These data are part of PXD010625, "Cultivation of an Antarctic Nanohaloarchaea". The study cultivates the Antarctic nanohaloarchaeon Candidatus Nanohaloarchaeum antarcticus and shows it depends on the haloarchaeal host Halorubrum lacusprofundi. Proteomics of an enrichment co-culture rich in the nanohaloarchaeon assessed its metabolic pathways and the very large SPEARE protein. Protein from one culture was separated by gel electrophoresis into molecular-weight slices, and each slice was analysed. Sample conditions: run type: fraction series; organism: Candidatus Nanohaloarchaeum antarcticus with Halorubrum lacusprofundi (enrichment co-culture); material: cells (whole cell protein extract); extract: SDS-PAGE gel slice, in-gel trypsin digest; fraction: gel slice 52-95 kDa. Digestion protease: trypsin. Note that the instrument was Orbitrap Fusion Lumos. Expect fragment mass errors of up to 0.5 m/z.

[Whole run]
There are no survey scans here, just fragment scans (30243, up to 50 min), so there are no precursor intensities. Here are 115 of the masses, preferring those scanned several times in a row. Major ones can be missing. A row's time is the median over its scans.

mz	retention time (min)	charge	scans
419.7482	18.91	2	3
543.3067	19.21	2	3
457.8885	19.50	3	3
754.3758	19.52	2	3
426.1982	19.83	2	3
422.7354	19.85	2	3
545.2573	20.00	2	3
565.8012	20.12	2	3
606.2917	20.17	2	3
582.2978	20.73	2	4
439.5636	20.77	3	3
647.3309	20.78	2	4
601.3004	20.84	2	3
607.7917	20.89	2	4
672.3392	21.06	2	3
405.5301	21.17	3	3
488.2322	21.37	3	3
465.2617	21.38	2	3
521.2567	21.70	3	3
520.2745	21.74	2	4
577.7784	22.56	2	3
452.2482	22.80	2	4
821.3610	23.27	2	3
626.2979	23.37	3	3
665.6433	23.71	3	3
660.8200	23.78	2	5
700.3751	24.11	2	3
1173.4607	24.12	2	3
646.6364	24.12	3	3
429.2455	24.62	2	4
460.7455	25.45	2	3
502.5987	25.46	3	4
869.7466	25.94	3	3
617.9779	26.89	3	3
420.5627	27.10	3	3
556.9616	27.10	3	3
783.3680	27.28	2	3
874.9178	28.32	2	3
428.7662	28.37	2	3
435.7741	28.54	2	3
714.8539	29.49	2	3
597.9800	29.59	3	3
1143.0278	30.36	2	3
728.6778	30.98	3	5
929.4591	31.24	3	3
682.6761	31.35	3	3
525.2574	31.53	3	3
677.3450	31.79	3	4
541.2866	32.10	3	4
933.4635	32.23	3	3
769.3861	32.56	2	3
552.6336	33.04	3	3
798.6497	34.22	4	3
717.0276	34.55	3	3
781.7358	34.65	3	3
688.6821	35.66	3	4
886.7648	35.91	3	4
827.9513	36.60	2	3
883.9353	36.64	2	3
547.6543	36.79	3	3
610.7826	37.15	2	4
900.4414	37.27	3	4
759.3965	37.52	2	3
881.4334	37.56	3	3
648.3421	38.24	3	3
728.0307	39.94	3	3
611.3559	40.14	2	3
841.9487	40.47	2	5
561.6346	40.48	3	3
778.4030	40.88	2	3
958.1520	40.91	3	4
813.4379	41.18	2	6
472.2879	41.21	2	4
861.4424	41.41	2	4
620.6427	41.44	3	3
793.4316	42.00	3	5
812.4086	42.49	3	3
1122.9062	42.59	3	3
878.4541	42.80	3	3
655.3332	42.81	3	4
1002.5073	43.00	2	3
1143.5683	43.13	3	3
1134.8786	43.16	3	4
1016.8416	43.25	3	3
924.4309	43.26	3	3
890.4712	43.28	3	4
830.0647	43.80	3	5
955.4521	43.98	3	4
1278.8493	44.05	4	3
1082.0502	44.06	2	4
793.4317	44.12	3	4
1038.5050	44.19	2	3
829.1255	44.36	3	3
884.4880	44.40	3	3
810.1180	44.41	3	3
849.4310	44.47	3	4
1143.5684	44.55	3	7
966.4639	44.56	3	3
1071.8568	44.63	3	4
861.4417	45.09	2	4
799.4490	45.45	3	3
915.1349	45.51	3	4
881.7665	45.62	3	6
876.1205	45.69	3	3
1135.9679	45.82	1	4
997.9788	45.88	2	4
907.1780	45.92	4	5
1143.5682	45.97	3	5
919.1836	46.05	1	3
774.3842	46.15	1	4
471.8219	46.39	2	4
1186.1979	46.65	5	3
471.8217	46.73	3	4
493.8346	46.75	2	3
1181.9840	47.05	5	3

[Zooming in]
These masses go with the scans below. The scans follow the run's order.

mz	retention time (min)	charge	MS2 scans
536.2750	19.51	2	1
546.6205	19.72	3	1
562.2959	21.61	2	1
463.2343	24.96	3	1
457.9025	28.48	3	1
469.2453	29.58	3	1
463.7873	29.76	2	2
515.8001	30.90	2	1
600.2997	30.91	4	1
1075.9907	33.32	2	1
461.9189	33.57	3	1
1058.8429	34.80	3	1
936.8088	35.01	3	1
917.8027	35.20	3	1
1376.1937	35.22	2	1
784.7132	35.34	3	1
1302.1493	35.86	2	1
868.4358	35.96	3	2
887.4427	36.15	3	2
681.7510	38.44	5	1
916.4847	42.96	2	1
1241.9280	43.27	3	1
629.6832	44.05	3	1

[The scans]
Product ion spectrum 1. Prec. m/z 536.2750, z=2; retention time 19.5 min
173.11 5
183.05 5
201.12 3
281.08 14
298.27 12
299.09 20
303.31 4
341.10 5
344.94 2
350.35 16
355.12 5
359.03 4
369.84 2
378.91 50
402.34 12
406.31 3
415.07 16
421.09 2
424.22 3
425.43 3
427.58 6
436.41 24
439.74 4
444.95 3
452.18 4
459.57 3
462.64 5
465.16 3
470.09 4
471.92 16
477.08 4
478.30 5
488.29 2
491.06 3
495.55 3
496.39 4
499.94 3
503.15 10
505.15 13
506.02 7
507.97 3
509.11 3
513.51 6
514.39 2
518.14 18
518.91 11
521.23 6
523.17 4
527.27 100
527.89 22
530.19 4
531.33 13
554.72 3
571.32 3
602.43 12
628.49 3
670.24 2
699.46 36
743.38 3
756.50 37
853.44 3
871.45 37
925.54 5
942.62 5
Peptide matches: {"EADGPAEVRK": 0.99}
Ions assigned: a2 = 173.11; b2-H2O = 183.05; b2 = 201.12; b3-H2O = 298.27; b3-NH3 = 299.09; y2 = 303.31; y6^2 = 350.35; b4-H2O = 355.12; y7^2 = 378.91; y3 = 402.34; y8^2 = 436.41; b5-H2O = 452.18; y9^2 = 471.92; b6-H2O = 523.17; prec-H2O^2 = 527.27; y4 = 531.33; y5 = 602.43; b7 = 670.24; y6 = 699.46; y7 = 756.50; y8-H2O = 853.44; y8 = 871.45; y9 = 942.62

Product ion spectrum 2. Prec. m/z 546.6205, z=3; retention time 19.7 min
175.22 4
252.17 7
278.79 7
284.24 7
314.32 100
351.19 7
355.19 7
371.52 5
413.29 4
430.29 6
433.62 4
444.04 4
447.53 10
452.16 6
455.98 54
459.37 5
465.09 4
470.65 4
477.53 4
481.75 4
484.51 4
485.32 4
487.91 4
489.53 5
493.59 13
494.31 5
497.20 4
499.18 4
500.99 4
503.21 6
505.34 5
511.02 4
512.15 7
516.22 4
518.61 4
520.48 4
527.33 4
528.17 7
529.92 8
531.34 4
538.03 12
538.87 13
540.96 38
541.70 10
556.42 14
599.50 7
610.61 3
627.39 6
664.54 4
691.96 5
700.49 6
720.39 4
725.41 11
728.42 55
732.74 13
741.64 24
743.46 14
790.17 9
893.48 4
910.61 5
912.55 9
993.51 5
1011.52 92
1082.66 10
Peptide matches: {"RVASGGAEPADAPAGRR": 0.99}
Ions assigned: y1 = 175.22; y6^2 or y2-NH3 = 314.32; b9^2 = 413.29; y9^2 = 455.98; y4 = 459.37; y10^2 = 520.48; prec-H2O^3 = 540.96; b12^2 = 541.70; y5 = 556.42; b7 = 599.50; y6 = 627.39; y15^2 = 691.96; y7-NH3 = 725.41; b8 = 728.42; b16^2 or y16-H2O^2 = 732.74; y16^2 = 741.64; y9 = 910.61; b11 = 1011.52; b12 = 1082.66

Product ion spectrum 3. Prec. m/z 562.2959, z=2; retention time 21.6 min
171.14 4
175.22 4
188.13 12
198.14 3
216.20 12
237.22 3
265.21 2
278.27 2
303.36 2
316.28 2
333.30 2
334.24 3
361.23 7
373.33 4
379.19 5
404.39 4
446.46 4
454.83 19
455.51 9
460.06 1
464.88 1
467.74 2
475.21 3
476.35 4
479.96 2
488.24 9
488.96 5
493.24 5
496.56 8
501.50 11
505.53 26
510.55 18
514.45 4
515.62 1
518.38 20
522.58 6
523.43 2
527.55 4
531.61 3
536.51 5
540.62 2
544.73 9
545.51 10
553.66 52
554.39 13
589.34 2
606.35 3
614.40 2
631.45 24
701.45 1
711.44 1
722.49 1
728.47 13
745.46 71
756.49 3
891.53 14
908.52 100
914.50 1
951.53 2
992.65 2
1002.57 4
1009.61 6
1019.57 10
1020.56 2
Peptide matches: {"NTYNLNTKR": 0.99}
Ions assigned: y1 = 175.22; a2 = 188.13; b2-H2O = 198.14; b2 = 216.20; b3-H2O = 361.23; y6^2 = 373.33; b3 = 379.19; y3 = 404.39; y7^2 = 454.83; b4-H2O = 475.21; b4-NH3 = 476.35; b4 = 493.24; y8-H2O^2 = 496.56; y8^2 = 505.53; y4 = 518.38; prec-H2O^2 = 553.66; b5 = 606.35; y5 = 631.45; y6-NH3 = 728.47; y6 = 745.46; y7-NH3 = 891.53; y7 = 908.52; y8 = 1009.61

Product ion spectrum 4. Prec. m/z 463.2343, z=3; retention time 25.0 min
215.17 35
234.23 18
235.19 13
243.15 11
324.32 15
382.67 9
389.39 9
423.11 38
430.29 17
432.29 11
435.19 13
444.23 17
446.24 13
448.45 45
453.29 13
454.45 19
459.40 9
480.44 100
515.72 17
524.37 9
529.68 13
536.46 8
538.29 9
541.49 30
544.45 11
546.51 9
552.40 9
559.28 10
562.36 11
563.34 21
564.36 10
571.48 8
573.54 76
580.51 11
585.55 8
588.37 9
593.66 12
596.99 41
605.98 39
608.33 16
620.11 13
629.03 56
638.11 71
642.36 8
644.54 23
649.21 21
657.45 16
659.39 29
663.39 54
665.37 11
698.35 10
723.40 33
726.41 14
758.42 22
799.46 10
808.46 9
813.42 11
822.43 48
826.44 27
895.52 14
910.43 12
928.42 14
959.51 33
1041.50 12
Peptide matches: {"LESVHVDM(+15.99)NISK": 0.99}
Ions assigned: a2 = 215.17; y2 = 234.23; b2 = 243.15; y8^2 = 480.44; y9^2 = 529.68; y10^2 = 573.54; y5 = 608.33; y11^2 = 638.11; b6 = 665.37; y6 = 723.40; y7 = 822.43; y8 = 959.51; b9 = 1041.50

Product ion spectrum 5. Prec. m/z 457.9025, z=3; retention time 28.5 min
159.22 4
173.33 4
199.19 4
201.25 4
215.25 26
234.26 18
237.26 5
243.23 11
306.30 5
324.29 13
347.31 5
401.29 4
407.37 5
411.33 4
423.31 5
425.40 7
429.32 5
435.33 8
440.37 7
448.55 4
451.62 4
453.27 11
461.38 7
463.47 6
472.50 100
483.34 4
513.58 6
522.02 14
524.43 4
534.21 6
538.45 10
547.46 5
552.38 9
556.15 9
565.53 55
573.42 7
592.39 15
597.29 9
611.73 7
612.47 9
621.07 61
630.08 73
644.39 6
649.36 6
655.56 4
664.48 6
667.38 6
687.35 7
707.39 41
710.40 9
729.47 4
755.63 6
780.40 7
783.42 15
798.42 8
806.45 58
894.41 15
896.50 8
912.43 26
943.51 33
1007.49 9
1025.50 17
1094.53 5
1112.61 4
Compared with scan 4, this peptide measures about 16.00 Da lighter. The peaks in common include scan 4's b2 and y2. Shifted by that mass: that scan's b9 to 1025.50, y5 to 592.39, y6 to 707.39, y7 to 806.45, y8 to 943.51.
Peptide matches: {"LESVHVDMNISK": 0.99}
Ions assigned: a2 or b4^2 = 215.25; y2 = 234.26; b2 = 243.23; b6-H2O^2 = 324.29; y3 = 347.31; a4 = 401.29; b4-H2O = 411.33; b4 = 429.32; y4 = 461.38; y8^2 = 472.50; y9^2 = 522.02; a5 = 538.45; y10^2 = 565.53; y5 = 592.39; y11-H2O^2 = 621.07; y11^2 = 630.08; y6 = 707.39; b7 = 780.40; y7 = 806.45; y8 = 943.51; b9-H2O = 1007.49; b9 = 1025.50; y10-NH3 = 1112.61

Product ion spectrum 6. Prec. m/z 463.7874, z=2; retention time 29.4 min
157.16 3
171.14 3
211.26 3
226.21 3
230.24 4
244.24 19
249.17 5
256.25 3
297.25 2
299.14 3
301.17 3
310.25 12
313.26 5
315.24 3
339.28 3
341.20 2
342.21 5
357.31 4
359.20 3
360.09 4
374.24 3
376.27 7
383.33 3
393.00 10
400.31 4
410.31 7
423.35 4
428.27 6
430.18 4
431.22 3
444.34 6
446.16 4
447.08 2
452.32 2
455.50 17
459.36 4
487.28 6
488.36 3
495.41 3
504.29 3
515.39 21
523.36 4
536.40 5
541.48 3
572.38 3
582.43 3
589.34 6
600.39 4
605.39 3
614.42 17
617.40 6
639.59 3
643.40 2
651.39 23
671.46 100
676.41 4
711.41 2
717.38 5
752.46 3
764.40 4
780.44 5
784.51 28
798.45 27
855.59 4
Peptide matches: {"AAIGVASLPK": 0.99}
Ions assigned: y2-H2O = 226.21; y2 = 244.24; b3 = 256.25; b4 = 313.26; y3-H2O = 339.28; y3 = 357.31; y8^2 = 393.00; y4 = 444.34; y5 = 515.39; y6 = 614.42; y7 = 671.46; b9 = 780.44; y8 = 784.51; y9 = 855.59

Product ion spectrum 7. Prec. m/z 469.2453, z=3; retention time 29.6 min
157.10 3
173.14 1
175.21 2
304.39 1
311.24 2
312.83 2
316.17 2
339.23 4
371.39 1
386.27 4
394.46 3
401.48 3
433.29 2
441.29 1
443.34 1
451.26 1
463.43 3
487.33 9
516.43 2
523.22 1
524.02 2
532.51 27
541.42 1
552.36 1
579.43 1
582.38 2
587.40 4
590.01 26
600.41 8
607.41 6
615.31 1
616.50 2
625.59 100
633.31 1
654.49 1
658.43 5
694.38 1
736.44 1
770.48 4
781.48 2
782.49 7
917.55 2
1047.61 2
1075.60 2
Peptide matches: {"GVADEFYPRPVR": 0.99}
Ions assigned: y1 = 175.21; y6^2 = 394.46; prec-H2O^3 = 463.43; y8^2 = 532.51; y9^2 = 590.01; y10^2 = 625.59; y6-NH3 = 770.48; b7 = 782.49

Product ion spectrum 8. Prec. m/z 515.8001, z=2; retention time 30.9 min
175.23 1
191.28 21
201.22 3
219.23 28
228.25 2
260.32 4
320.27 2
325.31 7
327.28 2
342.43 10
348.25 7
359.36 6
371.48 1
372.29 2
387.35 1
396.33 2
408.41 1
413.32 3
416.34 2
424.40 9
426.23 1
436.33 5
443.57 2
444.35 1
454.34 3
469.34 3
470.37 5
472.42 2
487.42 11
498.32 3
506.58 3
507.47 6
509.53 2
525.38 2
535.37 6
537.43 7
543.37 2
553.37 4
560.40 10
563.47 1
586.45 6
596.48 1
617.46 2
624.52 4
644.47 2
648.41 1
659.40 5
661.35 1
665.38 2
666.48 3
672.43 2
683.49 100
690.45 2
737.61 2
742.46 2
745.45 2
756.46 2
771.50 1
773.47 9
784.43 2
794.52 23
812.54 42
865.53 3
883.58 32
Peptide matches: {"FAEPVQVLK": 0.99}
Ions assigned: a2 = 191.28; b2-H2O = 201.22; b2 = 219.23; y2 = 260.32; a3 = 320.27; y6^2 = 342.43; b3 = 348.25; y3 = 359.36; y4-NH3 = 470.37; y4 = 487.42; y5 = 586.45; y6-NH3 = 666.48; y6 = 683.49; y7-H2O = 794.52; y7 = 812.54; y8-H2O = 865.53; y8 = 883.58

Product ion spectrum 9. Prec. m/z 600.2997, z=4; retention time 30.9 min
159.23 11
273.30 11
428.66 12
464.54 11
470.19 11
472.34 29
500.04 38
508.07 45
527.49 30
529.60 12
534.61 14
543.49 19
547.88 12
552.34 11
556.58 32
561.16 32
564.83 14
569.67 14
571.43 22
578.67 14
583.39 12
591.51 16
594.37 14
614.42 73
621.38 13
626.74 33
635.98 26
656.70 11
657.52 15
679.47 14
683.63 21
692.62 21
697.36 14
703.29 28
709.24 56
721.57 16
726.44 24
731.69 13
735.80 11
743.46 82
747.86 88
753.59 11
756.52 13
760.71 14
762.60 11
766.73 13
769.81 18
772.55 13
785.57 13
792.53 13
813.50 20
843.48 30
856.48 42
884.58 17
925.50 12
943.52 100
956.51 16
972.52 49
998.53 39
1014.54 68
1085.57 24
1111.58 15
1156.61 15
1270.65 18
Peptide matches: {"TGNPTRTDLEANLASLESGSHAR picked at isotope +1": 0.90}
Ions assigned: b2 = 159.23; b3 = 273.30; y4 = 470.19; y9^2 = 472.34; y10^2 = 508.07; b10^2 = 543.49; y6 = 614.42; y12^2 = 621.38; b12^2 = 635.98; b13-H2O^2 = 683.63; b13^2 = 692.62; y20^3 = 709.24; y14^2 = 721.57; y7 = 743.46; b15-H2O^2 = 762.60; b8 = 843.48; y8 = 856.48; y9-H2O = 925.50; y9 = 943.52; b9 = 956.51; y10 = 1014.54; b10 = 1085.57; b11 = 1156.61; b12 = 1270.65

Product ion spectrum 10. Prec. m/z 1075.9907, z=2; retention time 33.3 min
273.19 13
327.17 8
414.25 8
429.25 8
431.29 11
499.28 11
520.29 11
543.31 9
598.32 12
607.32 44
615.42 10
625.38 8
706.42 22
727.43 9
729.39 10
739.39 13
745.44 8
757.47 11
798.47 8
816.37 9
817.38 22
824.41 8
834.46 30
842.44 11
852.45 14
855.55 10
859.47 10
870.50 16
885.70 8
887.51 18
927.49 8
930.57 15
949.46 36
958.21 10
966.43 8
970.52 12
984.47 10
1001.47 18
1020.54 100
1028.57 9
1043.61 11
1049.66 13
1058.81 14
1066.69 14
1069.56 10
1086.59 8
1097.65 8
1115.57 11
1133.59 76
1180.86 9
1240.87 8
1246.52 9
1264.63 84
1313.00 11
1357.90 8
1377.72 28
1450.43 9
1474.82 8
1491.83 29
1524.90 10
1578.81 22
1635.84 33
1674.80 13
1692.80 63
Peptide matches: {"ASNWGGSNLMIADQVSDEEK": 0.99}
Ions assigned: b3 = 273.19; a4 = 431.29; b5-NH3 = 499.28; y4 = 520.29; y5 = 607.32; y6 = 706.42; b8-NH3 = 757.47; y7-NH3 = 817.38; y7 = 834.46; a9 = 859.47; b9-NH3 = 870.50; b9 = 887.51; y8 = 949.46; b10-NH3 = 1001.47; y9 = 1020.54; y10-H2O = 1115.57; y10 = 1133.59; y11 = 1264.63; y12 = 1377.72; y13-NH3 = 1474.82; y13 = 1491.83; y14 = 1578.81; y15 = 1635.84; y16-H2O = 1674.80; y16 = 1692.80

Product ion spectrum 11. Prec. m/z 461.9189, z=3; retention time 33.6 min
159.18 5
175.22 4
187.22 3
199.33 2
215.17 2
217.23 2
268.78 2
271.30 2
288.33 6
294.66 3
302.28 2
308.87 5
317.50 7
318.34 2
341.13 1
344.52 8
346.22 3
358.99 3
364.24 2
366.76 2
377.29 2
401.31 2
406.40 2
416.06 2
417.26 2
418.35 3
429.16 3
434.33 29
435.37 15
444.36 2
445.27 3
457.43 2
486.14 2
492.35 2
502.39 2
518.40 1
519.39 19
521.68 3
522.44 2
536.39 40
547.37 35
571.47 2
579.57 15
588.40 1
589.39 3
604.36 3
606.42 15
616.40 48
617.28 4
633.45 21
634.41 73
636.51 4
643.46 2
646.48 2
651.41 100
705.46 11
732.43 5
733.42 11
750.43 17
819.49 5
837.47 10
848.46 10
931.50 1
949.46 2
Peptide matches: {"RYGGLSVDTFLR": 0.99}
Ions assigned: y1 = 175.22; y2-NH3 = 271.30; y2 = 288.33; b6-H2O^2 = 308.87; y3-NH3 = 418.35; b4 = 434.33; y3 = 435.37; y4-NH3 or a5 = 519.39; y4 = 536.39; b5 = 547.37; b6-H2O = 616.40; b6-H2O 13C = 617.28; y5-H2O = 633.45; b6 = 634.41; y5 = 651.41; a7 = 705.46; y6-H2O = 732.43; b7 = 733.42; y6 = 750.43; y7-H2O = 819.49; y7 = 837.47; b8 = 848.46

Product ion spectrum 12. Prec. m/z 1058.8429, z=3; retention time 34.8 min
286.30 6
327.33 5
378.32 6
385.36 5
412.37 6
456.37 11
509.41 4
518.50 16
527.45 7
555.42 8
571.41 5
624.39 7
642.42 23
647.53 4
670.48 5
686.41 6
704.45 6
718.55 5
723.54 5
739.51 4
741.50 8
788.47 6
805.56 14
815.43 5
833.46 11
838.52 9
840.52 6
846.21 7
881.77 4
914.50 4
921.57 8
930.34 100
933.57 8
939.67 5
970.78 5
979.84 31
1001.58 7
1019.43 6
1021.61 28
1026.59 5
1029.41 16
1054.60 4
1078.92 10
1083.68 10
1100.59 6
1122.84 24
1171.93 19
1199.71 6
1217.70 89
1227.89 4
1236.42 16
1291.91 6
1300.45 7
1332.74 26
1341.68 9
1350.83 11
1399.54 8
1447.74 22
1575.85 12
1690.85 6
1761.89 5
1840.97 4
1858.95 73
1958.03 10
Peptide matches: {"FDDPTQEVSVVVPADKDDPVSESAEPVFR": 0.99}
Ions assigned: b3 = 378.32; y4 = 518.50; y5 = 647.53; b6 = 704.45; y6 = 718.55; y7 = 805.56; b7-H2O = 815.43; b7 = 833.46; y15^2 = 846.21; y16^2 = 881.77; b8-H2O = 914.50; y17^2 = 930.34; y26^3 = 933.57; y18^2 or b18^2 = 979.84; b9-H2O = 1001.58; b9 = 1019.43; y9 = 1021.61; y19^2 = 1029.41; y20^2 = 1078.92; b10-H2O = 1100.59; y22^2 = 1171.93; y11 or b11 = 1217.70; y23^2 = 1236.42; y24^2 = 1300.45; y12 = 1332.74; y25-H2O^2 = 1341.68; y25^2 = 1350.83; y26^2 = 1399.54; y13 = 1447.74; y14 = 1575.85; y15 = 1690.85; y16 = 1761.89; y17-H2O = 1840.97; y17 = 1858.95; y18 or b18 = 1958.03

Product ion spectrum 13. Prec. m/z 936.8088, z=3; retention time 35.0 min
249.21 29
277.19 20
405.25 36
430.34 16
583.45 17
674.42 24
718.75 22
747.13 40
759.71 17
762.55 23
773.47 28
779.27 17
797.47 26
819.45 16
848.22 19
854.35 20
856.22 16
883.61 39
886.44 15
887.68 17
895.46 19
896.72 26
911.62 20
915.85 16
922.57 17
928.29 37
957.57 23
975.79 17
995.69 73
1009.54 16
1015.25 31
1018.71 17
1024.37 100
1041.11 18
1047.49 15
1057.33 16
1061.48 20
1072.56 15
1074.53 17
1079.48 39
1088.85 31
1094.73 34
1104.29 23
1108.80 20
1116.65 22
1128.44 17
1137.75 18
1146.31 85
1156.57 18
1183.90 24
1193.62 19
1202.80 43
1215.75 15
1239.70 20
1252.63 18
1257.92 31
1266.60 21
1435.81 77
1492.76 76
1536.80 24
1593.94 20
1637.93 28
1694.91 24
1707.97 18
Peptide matches: {"YIQIDEPALATTPED(+57.02)HAIVGEALER": 0.45, "YIQIDEPALATTPEDH(+57.02)AIVGEALER": 0.15, "YIQIDEPALATTPE(+57.02)DHAIVGEALER": 0.15, "something else": 0.25}
Same sequence; the site is what is uncertain.
Ions assigned (first sequence): a2 = 249.21; b2 = 277.19; b3 = 405.25; b7^2 = 430.34; y6 = 674.42; y13^2 = 747.13; b6 = 762.55; y7 = 773.47; y14^2 = 797.47; y15^2 = 848.22; y16^2 = 883.61; y8 = 886.44; y9 = 957.57; y18^2 = 975.79; b18-H2O^2 = 1009.54; y19-H2O^2 = 1015.25; b18^2 = 1018.71; y19^2 = 1024.37; y20^2 = 1088.85; y10 = 1094.73; y21^2 = 1146.31; y22-H2O^2 = 1193.62; y22^2 = 1202.80; b11 = 1215.75; y23-H2O^2 = 1257.92; y11 or y23^2 = 1266.60; y13 = 1492.76; y14 = 1593.94; y15 = 1694.91

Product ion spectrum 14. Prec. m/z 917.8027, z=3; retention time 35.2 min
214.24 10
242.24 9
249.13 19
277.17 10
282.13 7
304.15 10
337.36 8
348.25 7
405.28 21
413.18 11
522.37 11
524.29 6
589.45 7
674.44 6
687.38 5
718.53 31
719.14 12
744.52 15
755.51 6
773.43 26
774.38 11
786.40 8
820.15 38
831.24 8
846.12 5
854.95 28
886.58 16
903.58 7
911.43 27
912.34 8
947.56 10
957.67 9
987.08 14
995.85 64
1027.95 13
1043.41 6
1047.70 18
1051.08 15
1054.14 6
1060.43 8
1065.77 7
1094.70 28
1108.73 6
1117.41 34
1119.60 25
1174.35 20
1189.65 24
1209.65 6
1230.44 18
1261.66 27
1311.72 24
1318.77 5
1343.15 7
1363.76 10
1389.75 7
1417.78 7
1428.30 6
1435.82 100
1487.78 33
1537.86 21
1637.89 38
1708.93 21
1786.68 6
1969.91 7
Peptide matches: {"YIQIDEPALATTPEDHAIVGEALER": 0.99}
Ions assigned: a2 = 249.13; b2 = 277.17; y2 = 304.15; b3 = 405.28; b9^2 = 522.37; y6 = 674.44; y13^2 = 718.53; b6-H2O = 744.52; y7-H2O = 755.51; y7 = 773.43; y7 13C = 774.38; y16-H2O^2 = 846.12; y16^2 = 854.95; y8 = 886.58; y17^2 = 911.43; y9 = 957.67; y19^2 = 995.85; y20-H2O^2 = 1051.08; y20^2 = 1060.43; y10 = 1094.70; y21-H2O^2 = 1108.73; y21^2 = 1117.41; y22^2 = 1174.35; y11 = 1209.65; y13-H2O = 1417.78; y13 = 1435.82; y15 = 1637.89; y16 = 1708.93

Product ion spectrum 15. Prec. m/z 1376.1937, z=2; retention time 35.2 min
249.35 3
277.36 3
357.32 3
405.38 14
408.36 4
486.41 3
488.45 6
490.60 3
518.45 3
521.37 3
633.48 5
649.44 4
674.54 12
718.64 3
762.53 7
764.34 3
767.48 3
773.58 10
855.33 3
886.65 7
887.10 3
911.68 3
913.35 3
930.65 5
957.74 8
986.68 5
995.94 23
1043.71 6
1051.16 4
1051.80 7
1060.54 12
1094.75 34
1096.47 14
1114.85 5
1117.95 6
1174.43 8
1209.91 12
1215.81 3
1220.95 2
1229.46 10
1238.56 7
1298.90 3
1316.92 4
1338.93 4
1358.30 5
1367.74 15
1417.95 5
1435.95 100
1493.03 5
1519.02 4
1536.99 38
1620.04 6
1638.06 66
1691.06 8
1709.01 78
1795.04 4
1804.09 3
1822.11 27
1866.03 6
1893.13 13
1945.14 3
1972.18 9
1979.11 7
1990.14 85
Same neutral mass as scan 14, at another charge and at about the same time. Shared peaks include scan 14's y11, y13, y13^2, y15, y16, y17^2, y19^2 and y22^2.
Peptide matches: {"YIQIDEPALATTPEDHAIVGEALER": 0.99}
Ions assigned: a2 = 249.35; b2 = 277.36; b3 = 405.38; y4 = 488.45; a4 = 490.60; b4 = 518.45; b5 = 633.48; y6 = 674.54; y13^2 = 718.64; b6 = 762.53; y7 = 773.58; y8 = 886.65; y17^2 = 911.68; b8 = 930.65; y9 = 957.74; y19-H2O^2 = 986.68; y19^2 = 995.94; b9 = 1043.71; y20-H2O^2 = 1051.16; y10 = 1094.75; b10 = 1114.85; y21^2 = 1117.95; y22^2 = 1174.43; y11 = 1209.91; b11 = 1215.81; y23-H2O^2 = 1229.46; b12-H2O = 1298.90; b12 = 1316.92; y12 = 1338.93; y13-H2O = 1417.95; y13 = 1435.95; y14-H2O = 1519.02; y14 = 1536.99; y15-H2O = 1620.04; y15 = 1638.06; y16-H2O = 1691.06; y16 = 1709.01; b16 = 1795.04; y17-H2O = 1804.09; y17 = 1822.11; b17 = 1866.03; y18 = 1893.13; y19-H2O = 1972.18; b18 = 1979.11; y19 = 1990.14

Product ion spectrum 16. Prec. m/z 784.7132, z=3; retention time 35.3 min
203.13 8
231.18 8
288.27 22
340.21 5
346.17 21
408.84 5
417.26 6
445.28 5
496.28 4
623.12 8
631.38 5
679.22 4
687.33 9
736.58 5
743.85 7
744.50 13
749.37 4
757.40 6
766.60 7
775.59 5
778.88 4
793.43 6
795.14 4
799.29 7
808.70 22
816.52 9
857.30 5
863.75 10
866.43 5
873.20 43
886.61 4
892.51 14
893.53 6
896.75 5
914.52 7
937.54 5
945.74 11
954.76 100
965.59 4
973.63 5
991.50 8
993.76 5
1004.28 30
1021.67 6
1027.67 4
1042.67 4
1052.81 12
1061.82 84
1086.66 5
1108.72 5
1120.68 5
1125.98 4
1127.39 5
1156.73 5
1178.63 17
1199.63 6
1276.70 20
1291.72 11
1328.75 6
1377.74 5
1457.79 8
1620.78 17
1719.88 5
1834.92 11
Peptide matches: {"TEDVYEEIEAEIDERKDLR": 0.99}
Ions assigned: a2 = 203.13; b2 = 231.18; y2 = 288.27; b3 = 346.17; y6^2 = 408.84; a4 = 417.26; b4 = 445.28; y10^2 = 623.12; y11^2 or y5 = 687.33; y12^2 = 743.85; prec-H2O^3 = 778.88; y13^2 = 808.70; y6 = 816.52; b7 = 866.43; y14^2 = 873.20; y7-NH3 = 914.52; y15-H2O^2 = 945.74; y15^2 = 954.76; y16^2 = 1004.28; y8-NH3 = 1027.67; y17-H2O^2 = 1052.81; y17^2 = 1061.82; y18^2 = 1125.98; y9-NH3 = 1156.73

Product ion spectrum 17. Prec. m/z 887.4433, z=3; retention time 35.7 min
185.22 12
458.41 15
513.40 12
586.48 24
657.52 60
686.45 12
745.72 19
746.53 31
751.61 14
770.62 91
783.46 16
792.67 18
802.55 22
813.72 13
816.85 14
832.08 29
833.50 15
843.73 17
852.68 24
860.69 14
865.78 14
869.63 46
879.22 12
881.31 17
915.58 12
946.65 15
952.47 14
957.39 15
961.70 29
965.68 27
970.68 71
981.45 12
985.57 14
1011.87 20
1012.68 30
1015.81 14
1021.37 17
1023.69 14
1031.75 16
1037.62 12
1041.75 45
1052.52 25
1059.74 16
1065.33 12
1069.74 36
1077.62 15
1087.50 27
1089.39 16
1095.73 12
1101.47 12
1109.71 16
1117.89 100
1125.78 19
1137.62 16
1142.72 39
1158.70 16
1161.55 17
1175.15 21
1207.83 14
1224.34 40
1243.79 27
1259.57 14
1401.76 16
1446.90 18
Peptide matches: {"EVASQTND(+57.02)NAGDGTTTATVLAQAIVR": 0.35, "EVASQTNDNAGD(+57.02)GTTTATVLAQAIVR": 0.20, "E(+57.02)VASQTNDNAGDGTTTATVLAQAIVR": 0.10, "something else": 0.35}
Same sequence; the site is what is uncertain.
Ions assigned (first sequence): y4 = 458.41; y5 = 586.48; y6 = 657.52; y7 = 770.62; y8 = 869.63; y9 = 970.68; y10 = 1041.75; b10 = 1087.50; y11-NH3 = 1125.78; y22^2 or b23^2 = 1137.62; y11 = 1142.72; y24-H2O^2 = 1207.83; y12 = 1243.79; b12 = 1259.57; y14 = 1401.76

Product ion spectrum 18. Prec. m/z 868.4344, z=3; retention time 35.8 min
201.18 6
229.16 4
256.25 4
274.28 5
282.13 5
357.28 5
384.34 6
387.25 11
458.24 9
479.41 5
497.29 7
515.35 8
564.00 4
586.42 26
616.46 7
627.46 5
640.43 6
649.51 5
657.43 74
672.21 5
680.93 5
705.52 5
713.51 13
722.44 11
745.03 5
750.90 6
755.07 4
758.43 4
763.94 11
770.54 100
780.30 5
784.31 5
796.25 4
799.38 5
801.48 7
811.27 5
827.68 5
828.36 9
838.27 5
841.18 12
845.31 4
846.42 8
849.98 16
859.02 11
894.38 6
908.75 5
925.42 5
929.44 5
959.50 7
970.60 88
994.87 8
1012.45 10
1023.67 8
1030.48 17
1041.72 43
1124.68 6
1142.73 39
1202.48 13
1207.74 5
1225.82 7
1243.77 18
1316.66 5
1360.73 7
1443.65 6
Peptide matches: {"EVASQTNDNAGDGTTTATVLAQAIVR": 0.99}
Ions assigned: a2 = 201.18; b2 = 229.16; y2-H2O = 256.25; y2 = 274.28; b3-H2O = 282.13; b4 or y3 = 387.25; y4 = 458.24; b5-H2O = 497.29; b5 = 515.35; y5 = 586.42; b6 = 616.46; y6-NH3 = 640.43; y6 = 657.43; b14^2 = 680.93; b15-H2O^2 = 722.44; y7 = 770.54; b8-NH3 = 828.36; b8 = 845.31; b18-H2O^2 = 859.02; b9 = 959.50; y9 = 970.60; y20^2 = 994.87; b10-H2O = 1012.45; y10-H2O = 1023.67; b10 = 1030.48; y10 = 1041.72; y11-H2O = 1124.68; y11 = 1142.73; b12 = 1202.48; y12-H2O = 1225.82; y12 = 1243.77; b14 = 1360.73; b15-H2O = 1443.65

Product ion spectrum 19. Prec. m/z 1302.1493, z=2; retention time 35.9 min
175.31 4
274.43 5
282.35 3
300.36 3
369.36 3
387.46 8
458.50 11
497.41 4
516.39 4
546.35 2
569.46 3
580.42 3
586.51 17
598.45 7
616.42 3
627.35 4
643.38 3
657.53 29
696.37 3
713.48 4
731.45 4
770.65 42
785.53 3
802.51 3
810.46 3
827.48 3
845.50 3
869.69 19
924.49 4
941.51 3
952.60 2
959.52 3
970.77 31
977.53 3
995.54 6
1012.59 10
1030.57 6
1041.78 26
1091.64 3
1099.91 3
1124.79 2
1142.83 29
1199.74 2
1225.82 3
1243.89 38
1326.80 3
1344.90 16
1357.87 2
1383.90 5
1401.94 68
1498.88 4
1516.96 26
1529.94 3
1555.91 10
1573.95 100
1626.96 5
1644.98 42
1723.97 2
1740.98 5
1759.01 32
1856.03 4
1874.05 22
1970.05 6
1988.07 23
The same neutral mass as scan 18, in a different charge state and at about the same time. Shared peaks include that scan's y4, y5, y6, y7, y9, y10, y11 and y12.
Peptide matches: {"EVASQTNDNAGDGTTTATVLAQAIVR": 0.99}
Ions assigned: y1 = 175.31; y2 = 274.43; b3-H2O = 282.35; b3 = 300.36; y4 = 458.50; b5-H2O = 497.41; y5-NH3 = 569.46; y5 = 586.51; b6-H2O = 598.45; b6 = 616.42; y6 = 657.53; b7-NH3 = 713.48; y7 = 770.65; b8-H2O = 827.48; b8 = 845.50; y8 = 869.69; b9-H2O = 941.51; b9 = 959.52; y9 = 970.77; b10-H2O = 1012.59; b10 = 1030.57; y10 = 1041.78; y11-H2O = 1124.79; y11 = 1142.83; y12-H2O = 1225.82; y12 = 1243.89; y13 = 1344.90; y14-H2O = 1383.90; y14 = 1401.94; y15-H2O = 1498.88; y15 = 1516.96; y16-H2O = 1555.91; y16 = 1573.95; y17-H2O = 1626.96; y17 = 1644.98; y18-H2O = 1740.98; y18 = 1759.01; y19-H2O = 1856.03; y19 = 1874.05; y20-H2O = 1970.05; y20 = 1988.07

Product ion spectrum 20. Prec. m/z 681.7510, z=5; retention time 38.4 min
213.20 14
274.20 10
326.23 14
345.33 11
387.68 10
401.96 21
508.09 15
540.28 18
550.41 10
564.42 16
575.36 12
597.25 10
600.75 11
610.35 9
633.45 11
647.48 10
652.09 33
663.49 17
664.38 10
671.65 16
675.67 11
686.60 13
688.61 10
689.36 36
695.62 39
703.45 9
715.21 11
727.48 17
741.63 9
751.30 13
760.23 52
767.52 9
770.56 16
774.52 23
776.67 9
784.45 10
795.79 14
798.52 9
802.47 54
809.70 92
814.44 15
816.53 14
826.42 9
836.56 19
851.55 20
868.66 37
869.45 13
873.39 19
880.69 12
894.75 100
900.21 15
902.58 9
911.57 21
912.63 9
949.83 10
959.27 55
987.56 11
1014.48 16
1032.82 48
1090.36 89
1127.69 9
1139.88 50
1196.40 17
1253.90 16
Peptide matches: {"SHHNVGGLPDIVDFEGIVEPVRDLYKDEVR": 0.99}
Ions assigned: y2 = 274.20; b7^2 = 345.33; b8^2 = 401.96; b10^2 = 508.09; b11^2 = 564.42; b5 = 575.36; b13^2 = 671.65; b7 = 689.36; y11^2 = 695.62; y19^3 or y12^2 = 760.23; b8 = 802.47; y22^3 = 868.66; y15^2 or b17^2 = 894.75; y16^2 = 959.27; b10 = 1014.48; y17^2 = 1032.82; y18^2 = 1090.36; b11 = 1127.69; y19^2 = 1139.88; y20^2 = 1196.40; y21^2 = 1253.90

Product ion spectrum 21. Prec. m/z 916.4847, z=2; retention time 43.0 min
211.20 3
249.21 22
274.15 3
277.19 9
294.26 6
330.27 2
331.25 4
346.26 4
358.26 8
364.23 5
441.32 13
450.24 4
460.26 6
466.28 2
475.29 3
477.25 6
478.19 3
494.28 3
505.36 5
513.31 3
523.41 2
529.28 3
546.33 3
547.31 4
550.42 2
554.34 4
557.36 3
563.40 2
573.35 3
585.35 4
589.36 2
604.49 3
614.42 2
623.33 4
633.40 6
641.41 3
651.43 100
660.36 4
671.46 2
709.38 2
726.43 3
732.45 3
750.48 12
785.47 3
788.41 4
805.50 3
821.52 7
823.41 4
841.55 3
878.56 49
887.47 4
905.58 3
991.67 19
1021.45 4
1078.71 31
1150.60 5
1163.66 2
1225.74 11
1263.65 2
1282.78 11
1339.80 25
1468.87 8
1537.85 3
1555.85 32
Peptide matches: {"YISEGGFSIGAVPLFFK": 0.99}
Ions assigned: a2 = 249.21; b2 = 277.19; y2 = 294.26; b3-H2O = 346.26; b3 = 364.23; y3 = 441.32; b4-H2O = 475.29; b5 = 550.42; y4 = 554.34; b6-H2O = 589.36; y5-H2O = 633.40; y5 = 651.43; a7 = 726.43; y6-H2O = 732.45; y6 = 750.48; y7 = 821.52; b8-H2O = 823.41; b8 = 841.55; y8 = 878.56; y9 = 991.67; y10 = 1078.71; b12-H2O = 1163.66; y11 = 1225.74; y12 = 1282.78; y13 = 1339.80; y14 = 1468.87; y15-H2O = 1537.85; y15 = 1555.85

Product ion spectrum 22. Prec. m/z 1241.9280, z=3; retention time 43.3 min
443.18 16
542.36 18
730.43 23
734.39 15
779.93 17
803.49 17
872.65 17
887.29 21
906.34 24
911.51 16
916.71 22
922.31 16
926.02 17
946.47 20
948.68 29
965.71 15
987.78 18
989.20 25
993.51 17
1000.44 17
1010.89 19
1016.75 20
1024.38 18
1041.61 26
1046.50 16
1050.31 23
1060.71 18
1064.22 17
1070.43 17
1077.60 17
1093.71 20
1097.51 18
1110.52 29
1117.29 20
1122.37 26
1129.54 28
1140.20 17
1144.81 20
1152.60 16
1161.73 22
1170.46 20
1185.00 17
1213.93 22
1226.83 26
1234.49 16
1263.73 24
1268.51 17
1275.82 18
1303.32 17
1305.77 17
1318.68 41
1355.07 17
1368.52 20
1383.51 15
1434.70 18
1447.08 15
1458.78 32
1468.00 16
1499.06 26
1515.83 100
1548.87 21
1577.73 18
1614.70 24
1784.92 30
Peptide matches: not identified

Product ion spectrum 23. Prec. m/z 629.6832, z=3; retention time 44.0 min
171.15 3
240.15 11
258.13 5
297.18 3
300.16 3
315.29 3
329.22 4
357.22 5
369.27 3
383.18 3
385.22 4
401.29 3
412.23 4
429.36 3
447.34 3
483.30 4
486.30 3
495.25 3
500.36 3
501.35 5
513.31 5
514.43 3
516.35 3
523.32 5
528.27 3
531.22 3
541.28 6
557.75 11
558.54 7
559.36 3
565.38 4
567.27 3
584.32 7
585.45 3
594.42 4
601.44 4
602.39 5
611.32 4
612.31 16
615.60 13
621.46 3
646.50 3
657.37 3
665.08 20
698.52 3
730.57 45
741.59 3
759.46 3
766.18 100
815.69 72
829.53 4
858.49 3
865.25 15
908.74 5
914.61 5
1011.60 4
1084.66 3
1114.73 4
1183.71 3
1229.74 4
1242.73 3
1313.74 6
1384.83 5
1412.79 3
Peptide matches: {"ASVVAMVDGLDRLLSAAAK": 0.99}
Ions assigned: b3-H2O = 240.15; b3 = 258.13; b4 = 357.22; y5-H2O = 429.36; y5 = 447.34; b6-H2O = 541.28; y11^2 = 557.75; y12^2 = 615.60; y13^2 = 665.08; y14^2 = 730.57; y15^2 = 766.18; y16^2 = 815.69; y8 = 829.53; y17^2 = 865.25; y18^2 = 908.74; y11 = 1114.73; y12 = 1229.74

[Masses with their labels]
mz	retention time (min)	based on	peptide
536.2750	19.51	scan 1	EADGPAEVRK
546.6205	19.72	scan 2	RVASGGAEPADAPAGRR
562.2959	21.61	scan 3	NTYNLNTKR
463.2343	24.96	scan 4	LESVHVDM(+15.99)NISK
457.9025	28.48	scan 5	LESVHVDMNISK
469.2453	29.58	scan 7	GVADEFYPRPVR
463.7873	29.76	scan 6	AAIGVASLPK
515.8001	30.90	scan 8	FAEPVQVLK
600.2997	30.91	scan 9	TGNPTRTDLEANLASLESGSHAR picked at isotope +1
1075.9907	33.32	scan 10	ASNWGGSNLMIADQVSDEEK
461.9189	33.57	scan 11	RYGGLSVDTFLR
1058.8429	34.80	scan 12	FDDPTQEVSVVVPADKDDPVSESAEPVFR
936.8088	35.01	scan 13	YIQIDEPALATTPED(+57.02)HAIVGEALER (only a guess)
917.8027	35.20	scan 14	YIQIDEPALATTPEDHAIVGEALER
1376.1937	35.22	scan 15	YIQIDEPALATTPEDHAIVGEALER
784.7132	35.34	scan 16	TEDVYEEIEAEIDERKDLR
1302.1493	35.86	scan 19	EVASQTNDNAGDGTTTATVLAQAIVR
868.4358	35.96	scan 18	EVASQTNDNAGDGTTTATVLAQAIVR
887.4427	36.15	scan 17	EVASQTND(+57.02)NAGDGTTTATVLAQAIVR (only a guess)
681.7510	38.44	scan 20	SHHNVGGLPDIVDFEGIVEPVRDLYKDEVR
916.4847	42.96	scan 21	YISEGGFSIGAVPLFFK
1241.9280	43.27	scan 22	not assigned
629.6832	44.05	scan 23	ASVVAMVDGLDRLLSAAAK